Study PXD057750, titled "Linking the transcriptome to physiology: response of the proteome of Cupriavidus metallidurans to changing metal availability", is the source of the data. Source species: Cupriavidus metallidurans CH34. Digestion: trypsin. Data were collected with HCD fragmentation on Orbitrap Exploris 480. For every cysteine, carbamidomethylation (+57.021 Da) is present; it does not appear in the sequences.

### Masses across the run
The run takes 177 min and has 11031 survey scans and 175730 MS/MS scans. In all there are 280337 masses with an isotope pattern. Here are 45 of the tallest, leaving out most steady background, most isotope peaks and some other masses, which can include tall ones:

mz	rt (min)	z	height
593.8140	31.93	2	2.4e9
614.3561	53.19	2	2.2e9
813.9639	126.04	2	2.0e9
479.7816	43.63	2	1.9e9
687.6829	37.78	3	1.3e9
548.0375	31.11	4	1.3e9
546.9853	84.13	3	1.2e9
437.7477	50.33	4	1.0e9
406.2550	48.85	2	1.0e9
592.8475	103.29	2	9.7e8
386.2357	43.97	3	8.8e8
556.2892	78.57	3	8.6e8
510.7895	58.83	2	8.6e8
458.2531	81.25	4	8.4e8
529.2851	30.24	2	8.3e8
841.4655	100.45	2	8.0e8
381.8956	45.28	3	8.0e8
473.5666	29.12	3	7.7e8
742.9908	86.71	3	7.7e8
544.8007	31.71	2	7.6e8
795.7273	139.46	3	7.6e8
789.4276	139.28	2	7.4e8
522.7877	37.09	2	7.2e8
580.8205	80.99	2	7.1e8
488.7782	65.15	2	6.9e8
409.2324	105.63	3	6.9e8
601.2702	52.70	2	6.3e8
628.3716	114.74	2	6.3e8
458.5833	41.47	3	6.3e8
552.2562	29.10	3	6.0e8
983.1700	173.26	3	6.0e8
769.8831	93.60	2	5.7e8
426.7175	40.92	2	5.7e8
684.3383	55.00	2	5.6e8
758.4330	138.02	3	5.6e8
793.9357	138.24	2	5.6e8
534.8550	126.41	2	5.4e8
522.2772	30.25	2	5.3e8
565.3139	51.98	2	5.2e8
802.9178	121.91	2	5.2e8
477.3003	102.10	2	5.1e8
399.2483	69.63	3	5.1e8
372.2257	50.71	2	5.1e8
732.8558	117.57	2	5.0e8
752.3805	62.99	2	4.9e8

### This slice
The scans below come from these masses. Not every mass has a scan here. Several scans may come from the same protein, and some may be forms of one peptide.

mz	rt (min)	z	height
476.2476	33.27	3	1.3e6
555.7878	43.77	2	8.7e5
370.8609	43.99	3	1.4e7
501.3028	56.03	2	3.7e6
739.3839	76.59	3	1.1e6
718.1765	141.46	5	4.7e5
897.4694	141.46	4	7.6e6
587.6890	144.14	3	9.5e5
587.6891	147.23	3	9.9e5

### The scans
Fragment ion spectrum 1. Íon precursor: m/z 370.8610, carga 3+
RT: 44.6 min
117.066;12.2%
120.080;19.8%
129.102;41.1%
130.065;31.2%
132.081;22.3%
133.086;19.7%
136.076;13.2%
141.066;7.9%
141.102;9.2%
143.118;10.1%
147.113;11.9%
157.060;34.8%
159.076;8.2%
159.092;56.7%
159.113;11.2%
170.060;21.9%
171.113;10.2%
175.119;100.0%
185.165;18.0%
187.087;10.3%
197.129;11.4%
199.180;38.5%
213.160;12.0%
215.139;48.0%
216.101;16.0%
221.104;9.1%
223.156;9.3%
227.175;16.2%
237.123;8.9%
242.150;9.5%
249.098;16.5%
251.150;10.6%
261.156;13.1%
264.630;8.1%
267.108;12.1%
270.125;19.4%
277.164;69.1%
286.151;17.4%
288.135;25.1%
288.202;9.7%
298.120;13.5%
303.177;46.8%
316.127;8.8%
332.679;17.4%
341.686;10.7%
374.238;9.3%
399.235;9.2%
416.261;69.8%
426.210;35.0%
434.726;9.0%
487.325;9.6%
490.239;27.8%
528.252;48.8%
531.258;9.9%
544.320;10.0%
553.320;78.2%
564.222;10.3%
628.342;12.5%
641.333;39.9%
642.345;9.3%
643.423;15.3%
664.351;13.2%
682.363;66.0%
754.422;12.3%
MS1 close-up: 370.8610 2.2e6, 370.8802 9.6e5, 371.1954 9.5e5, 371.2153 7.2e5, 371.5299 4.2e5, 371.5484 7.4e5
Suggested sequence: LEWEHIQR (confidence 0.99)
Peak annotations: 159.092 -> imm W | 175.119 -> y(1) | 215.139 -> a(2) | 223.156 -> int. HI-CO | 242.150 -> int. IQ | 249.098 -> int. EH-H2O | 251.150 -> int. HI | 267.108 -> int. EH | 277.164 -> y(4)++ | 286.151 -> y(2)-NH3 | 288.135 -> int. EW-CO | 298.120 -> int. EW-H2O | 303.177 -> y(2) | 316.127 -> int. EW | 332.679 -> y(5)-H2O++ | 341.686 -> y(5)++ | 399.235 -> y(3)-NH3 | 416.261 -> y(3) | 426.210 -> y(6)-NH3++ | 434.726 -> y(6)++ | 490.239 -> y(7)-H2O++ | 553.320 -> y(4) | 664.351 -> y(5)-H2O | 682.363 -> y(5)

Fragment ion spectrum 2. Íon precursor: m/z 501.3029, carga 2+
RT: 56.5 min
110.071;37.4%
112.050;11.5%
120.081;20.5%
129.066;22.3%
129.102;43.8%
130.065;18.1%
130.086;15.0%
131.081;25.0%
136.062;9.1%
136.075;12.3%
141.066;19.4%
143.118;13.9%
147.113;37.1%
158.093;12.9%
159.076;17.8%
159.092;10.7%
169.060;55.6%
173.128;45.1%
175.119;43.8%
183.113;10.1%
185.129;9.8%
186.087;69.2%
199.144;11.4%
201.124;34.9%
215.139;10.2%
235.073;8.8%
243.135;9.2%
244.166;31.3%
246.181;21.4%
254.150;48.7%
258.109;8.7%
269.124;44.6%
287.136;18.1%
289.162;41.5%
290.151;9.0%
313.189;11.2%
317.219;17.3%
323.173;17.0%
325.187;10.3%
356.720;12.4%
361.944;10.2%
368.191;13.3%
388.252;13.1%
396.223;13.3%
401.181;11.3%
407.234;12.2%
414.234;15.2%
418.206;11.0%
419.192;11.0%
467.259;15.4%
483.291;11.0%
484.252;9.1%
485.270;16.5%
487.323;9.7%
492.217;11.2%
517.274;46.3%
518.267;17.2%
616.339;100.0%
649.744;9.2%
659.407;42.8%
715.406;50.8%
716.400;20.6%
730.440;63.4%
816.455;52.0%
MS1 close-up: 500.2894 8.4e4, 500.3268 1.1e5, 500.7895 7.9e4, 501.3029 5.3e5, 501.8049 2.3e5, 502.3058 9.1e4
Suggested sequence: ASIATAVAAVK (confidence 0.99)
Peak annotations: 129.102 -> y(1)-H2O | 130.086 -> y(1)-NH3 | 131.081 -> a(2) | 141.066 -> b(2)-H2O | 147.113 -> y(1) | 159.076 -> b(2) | 244.166 -> y(5)++ | 246.181 -> y(2) | 254.150 -> b(3)-H2O | 313.189 -> int. AVAA | 317.219 -> y(3) | 325.187 -> b(4)-H2O | 356.720 -> y(8)-H2O++ | 388.252 -> y(4) | 487.323 -> y(5) | 659.407 -> y(7) | 730.440 -> y(8)

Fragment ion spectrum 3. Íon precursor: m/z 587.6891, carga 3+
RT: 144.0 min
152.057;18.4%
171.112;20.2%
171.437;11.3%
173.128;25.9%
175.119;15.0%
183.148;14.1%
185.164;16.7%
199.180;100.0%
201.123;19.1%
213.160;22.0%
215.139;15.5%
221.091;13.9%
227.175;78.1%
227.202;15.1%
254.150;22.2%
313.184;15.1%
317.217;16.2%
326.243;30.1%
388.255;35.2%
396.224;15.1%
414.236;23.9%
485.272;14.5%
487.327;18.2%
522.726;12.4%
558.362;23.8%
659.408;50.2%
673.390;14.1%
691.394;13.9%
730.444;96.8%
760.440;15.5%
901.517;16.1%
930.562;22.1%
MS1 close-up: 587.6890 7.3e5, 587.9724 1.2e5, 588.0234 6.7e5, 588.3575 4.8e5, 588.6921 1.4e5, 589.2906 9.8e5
Against scan 2, this peptide measures about 759.45 Da heavier. Shared peaks include scan 2's y(3), y(4), y(5), y(7) and y(8).
Suggested sequence: ILVLTGYASIATAVAAVK (confidence 0.99)
Peak annotations: 171.112 -> int. AV | 173.128 -> int. SI-CO | 185.164 -> int. LV-CO | 199.180 -> a(2) | 201.123 -> int. SI | 213.160 -> int. LV | 215.139 -> int. LT | 221.091 -> int. GY | 227.175 -> b(2) | 317.217 -> y(3) | 326.243 -> b(3) | 388.255 -> y(4) | 487.327 -> y(5) | 558.362 -> y(6) | 659.408 -> y(7) | 730.444 -> y(8) | 930.562 -> y(10)

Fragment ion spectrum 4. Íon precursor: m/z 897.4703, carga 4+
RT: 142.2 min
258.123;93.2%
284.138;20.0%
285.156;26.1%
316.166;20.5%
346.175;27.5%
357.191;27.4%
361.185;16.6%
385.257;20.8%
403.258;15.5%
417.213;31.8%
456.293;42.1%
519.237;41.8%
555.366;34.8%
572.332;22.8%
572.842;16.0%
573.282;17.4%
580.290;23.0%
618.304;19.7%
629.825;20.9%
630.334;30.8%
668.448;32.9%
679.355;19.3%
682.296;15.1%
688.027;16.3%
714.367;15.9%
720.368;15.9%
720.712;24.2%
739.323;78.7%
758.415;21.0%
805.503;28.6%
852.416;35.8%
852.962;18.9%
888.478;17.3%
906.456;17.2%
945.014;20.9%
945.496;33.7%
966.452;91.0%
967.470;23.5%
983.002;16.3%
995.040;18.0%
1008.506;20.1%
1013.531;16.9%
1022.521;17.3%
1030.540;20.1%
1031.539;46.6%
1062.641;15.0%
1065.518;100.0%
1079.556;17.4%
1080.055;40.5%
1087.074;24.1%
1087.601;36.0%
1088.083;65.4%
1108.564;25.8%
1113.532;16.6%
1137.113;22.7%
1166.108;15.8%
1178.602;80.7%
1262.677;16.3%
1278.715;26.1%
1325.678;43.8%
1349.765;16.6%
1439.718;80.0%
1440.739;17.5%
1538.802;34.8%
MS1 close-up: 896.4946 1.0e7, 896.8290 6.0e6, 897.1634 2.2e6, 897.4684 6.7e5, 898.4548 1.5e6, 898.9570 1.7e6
Suggested sequence: TPFAYVTLDLHLGPPPESGGTSASESGLHLVAPLR (confidence 0.99)
Peak annotations: 316.166 -> int. PFA | 346.175 -> b(3) | 385.257 -> y(3) | 403.258 -> y(7)++ | 417.213 -> b(4) | 456.293 -> y(4) | 555.366 -> y(5) | 629.825 -> b(11)++ | 668.448 -> y(6) | 679.355 -> b(6) | 688.027 -> y(21)+++ | 720.368 -> y(22)+++ | 805.503 -> y(7) | 983.002 -> y(20)++ | 1008.506 -> b(9) | 1022.521 -> y(21)-H2O++ | 1031.539 -> y(21)++ | 1062.641 -> y(10) | 1080.055 -> y(22)++ | 1108.564 -> y(23)++ | 1278.715 -> y(12) | 1349.765 -> y(13)

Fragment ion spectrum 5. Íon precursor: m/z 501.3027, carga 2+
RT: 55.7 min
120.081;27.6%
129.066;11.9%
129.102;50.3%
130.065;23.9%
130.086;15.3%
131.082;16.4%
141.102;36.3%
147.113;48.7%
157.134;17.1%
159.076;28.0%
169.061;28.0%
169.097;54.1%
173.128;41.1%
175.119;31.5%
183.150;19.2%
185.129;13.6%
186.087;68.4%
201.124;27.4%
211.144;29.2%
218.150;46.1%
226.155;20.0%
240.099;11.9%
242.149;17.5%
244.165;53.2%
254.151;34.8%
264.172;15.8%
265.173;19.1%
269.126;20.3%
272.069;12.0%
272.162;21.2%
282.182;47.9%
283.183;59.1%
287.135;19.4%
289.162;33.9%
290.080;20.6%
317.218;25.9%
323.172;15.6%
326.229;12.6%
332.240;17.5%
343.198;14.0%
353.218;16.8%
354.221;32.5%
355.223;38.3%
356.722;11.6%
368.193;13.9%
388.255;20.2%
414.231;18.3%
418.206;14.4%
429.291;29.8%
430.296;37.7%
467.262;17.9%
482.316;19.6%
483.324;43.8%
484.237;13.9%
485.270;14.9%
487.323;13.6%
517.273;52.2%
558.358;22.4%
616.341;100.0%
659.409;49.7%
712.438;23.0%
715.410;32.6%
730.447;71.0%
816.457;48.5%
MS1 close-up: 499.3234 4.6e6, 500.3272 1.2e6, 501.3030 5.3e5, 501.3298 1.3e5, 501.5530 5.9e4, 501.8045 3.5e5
The same precursor as scan 2. The peaks in common include scan 2's b(2), y(1), y(3), y(4), y(5), y(5)++, y(7) and y(8).
Suggested sequence: ASIATAVAAVK (confidence 0.98)
Peak annotations: 129.102 -> y(1)-H2O | 130.086 -> y(1)-NH3 | 131.082 -> a(2) | 147.113 -> y(1) | 159.076 -> b(2) | 242.149 -> int. AVA | 244.165 -> y(5)++ | 254.151 -> b(3)-H2O | 272.162 -> b(3) | 317.218 -> y(3) | 343.198 -> b(4) | 356.722 -> y(8)-H2O++ | 388.255 -> y(4) | 487.323 -> y(5) | 558.358 -> y(6) | 659.409 -> y(7) | 712.438 -> y(8)-H2O | 730.447 -> y(8)

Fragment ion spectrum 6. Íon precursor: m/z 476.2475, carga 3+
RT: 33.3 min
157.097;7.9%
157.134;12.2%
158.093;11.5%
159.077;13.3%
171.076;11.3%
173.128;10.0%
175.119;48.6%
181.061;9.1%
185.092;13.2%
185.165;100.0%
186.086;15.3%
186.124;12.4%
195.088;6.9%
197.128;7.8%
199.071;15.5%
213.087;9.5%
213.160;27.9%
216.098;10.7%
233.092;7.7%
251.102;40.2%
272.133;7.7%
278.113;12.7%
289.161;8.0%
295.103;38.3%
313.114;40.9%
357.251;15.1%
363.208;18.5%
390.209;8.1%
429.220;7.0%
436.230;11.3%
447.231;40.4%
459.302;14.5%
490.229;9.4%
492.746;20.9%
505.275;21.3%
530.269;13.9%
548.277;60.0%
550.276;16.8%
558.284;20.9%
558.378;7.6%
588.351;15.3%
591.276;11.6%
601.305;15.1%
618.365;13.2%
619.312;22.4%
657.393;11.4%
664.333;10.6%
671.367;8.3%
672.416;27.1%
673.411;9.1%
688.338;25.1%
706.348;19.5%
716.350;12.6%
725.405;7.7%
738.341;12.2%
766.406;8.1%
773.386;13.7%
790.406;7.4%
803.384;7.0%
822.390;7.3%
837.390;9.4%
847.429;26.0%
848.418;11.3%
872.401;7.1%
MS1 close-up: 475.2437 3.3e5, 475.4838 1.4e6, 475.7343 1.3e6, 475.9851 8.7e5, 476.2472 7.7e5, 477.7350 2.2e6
Suggested sequence: VLTEHGGN(+0.98)ISATAR (confidence 0.95)
Peak annotations: 158.093 -> y(1)-NH3 | 175.119 -> y(1) | 185.165 -> a(2) | 213.160 -> b(2) | 492.746 -> y(10)++ | 505.275 -> y(5) | 664.333 -> y(13)++ | 716.350 -> y(7)-NH3 | 773.386 -> y(8)-NH3 | 790.406 -> y(8) | 847.429 -> y(9)

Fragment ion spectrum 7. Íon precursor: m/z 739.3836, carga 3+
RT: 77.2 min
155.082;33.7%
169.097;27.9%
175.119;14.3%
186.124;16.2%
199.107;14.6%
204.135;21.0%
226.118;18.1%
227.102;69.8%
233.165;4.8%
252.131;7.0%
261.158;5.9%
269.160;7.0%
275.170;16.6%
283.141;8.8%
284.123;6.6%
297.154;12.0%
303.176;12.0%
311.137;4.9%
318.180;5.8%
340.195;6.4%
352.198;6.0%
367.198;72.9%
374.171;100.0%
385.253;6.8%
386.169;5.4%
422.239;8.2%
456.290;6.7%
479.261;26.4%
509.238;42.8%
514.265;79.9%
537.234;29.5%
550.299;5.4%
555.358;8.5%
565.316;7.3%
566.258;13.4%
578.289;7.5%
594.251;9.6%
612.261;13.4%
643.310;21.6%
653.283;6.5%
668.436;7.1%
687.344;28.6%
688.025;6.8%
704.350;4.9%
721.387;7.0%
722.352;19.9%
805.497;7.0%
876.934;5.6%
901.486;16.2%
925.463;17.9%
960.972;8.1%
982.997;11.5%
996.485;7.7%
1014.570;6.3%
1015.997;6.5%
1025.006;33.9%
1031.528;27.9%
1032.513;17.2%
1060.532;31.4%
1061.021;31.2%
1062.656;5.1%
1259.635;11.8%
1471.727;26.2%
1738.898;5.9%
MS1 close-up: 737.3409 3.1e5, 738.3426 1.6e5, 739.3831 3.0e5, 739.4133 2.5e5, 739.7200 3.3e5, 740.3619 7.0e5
Relative to scan 4, this peptide measures about 1370.72 Da lighter. Shared peaks include that scan's y(3), y(4), y(5), y(6), y(7), y(10), y(20)++ and y(21)++.
Suggested sequence: GPPPESGGTSASESGLHLVAPLR (confidence 0.90)
Peak annotations: 155.082 -> b(2) | 175.119 -> y(1) | 252.131 -> b(3) | 385.253 -> y(3) | 456.290 -> y(4) | 555.358 -> y(5) | 668.436 -> y(6) | 805.497 -> y(7) | 925.463 -> y(19)-H2O++ | 982.997 -> y(20)++ | 1031.528 -> y(21)++ | 1062.656 -> y(10) | 1738.898 -> y(18)

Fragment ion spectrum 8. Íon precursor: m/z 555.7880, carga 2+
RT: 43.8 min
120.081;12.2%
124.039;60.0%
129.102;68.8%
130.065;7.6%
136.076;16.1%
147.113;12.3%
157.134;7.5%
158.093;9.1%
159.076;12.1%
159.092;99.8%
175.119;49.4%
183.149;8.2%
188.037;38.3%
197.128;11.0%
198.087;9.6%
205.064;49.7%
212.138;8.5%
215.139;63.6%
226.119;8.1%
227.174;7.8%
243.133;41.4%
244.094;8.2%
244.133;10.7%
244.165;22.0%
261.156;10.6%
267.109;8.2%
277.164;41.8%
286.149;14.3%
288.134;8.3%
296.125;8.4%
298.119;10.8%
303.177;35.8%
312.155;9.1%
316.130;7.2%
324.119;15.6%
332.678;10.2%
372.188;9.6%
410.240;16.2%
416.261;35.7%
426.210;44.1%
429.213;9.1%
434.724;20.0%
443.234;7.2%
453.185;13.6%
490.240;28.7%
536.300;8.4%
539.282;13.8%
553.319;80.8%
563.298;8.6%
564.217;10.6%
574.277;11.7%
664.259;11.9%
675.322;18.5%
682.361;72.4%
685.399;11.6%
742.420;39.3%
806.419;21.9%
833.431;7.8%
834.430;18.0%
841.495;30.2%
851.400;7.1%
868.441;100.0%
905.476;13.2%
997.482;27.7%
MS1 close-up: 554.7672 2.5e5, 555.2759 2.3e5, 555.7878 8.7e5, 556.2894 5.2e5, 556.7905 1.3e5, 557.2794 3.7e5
The same neutral mass as scan 1, in a different charge state. The peaks in common include that scan's y(1), y(2), y(3), y(4), y(4)++, y(5) and y(6)++.
Suggested sequence: LEWEHIQR (confidence 0.99)
Peak annotations: 158.093 -> y(1)-NH3 | 159.092 -> imm W | 175.119 -> y(1) | 215.139 -> a(2) | 243.133 -> b(2) | 267.109 -> int. EH | 277.164 -> y(4)++ | 286.149 -> y(2)-NH3 | 288.134 -> int. EW-CO | 298.119 -> int. EW-H2O | 303.177 -> y(2) | 316.130 -> int. EW | 332.678 -> y(5)-H2O++ | 416.261 -> y(3) | 426.210 -> y(6)-NH3++ | 429.213 -> b(3) | 434.724 -> y(6)++ | 453.185 -> int. WEH | 490.240 -> y(7)-H2O++ | 553.319 -> y(4) | 682.361 -> y(5) | 868.441 -> y(6) | 997.482 -> y(7)

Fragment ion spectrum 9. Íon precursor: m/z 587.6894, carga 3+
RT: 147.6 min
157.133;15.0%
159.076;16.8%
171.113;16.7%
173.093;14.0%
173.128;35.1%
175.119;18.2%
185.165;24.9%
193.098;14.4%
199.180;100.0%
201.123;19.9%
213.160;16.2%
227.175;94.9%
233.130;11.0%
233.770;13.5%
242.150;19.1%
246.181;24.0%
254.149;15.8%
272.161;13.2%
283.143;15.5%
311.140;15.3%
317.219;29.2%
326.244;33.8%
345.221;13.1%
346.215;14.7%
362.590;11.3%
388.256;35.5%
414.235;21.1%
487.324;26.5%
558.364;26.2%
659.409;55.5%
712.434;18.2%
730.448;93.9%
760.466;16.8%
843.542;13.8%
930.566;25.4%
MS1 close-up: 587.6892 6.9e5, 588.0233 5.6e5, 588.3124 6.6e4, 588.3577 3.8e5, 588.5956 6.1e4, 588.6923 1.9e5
The same precursor as scan 3, but 4 min later. The peaks in common include scan 3's b(3), y(3), y(4), y(5), y(6), y(7), y(8) and y(10).
Suggested sequence: ILVLTGYASIATAVAAVK (confidence 0.99)
Peak annotations: 159.076 -> int. TG | 171.113 -> int. AV | 173.093 -> int. AT | 173.128 -> int. SI-CO | 185.165 -> int. LV-CO | 199.180 -> a(2) | 201.123 -> int. SI | 213.160 -> int. LV | 227.175 -> b(2) | 242.150 -> int. AVA | 246.181 -> y(2) | 254.149 -> int. LTG-H2O | 272.161 -> int. LTG | 317.219 -> y(3) | 326.244 -> b(3) | 388.256 -> y(4) | 487.324 -> y(5) | 558.364 -> y(6) | 659.409 -> y(7) | 712.434 -> y(8)-H2O | 730.448 -> y(8) | 760.466 -> b(7) | 843.542 -> y(9) | 930.566 -> y(10)

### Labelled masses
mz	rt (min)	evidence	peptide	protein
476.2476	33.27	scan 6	VLTEHGGN(+0.98)ISATAR	regA
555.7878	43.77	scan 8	LEWEHIQR	regA
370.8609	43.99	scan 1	LEWEHIQR	regA
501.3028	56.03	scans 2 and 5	ASIATAVAAVK	regA
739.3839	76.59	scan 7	GPPPESGGTSASESGLHLVAPLR	regA
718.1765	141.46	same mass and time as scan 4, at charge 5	TPFAYVTLDLHLGPPPESGGTSASESGLHLVAPLR	regA
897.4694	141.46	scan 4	TPFAYVTLDLHLGPPPESGGTSASESGLHLVAPLR	regA
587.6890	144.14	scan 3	ILVLTGYASIATAVAAVK	regA
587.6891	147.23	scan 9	ILVLTGYASIATAVAAVK	regA

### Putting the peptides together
- Scans 1, 2, 3, 4, 5, 6, 7, 8 and 9: 6 peptides of RegA, response regulator containing a Fis-type DNA-binding domain (regA, Q1LS55). These scans cover residues 43-77, 85-102 and 146-167 of its 187 residues.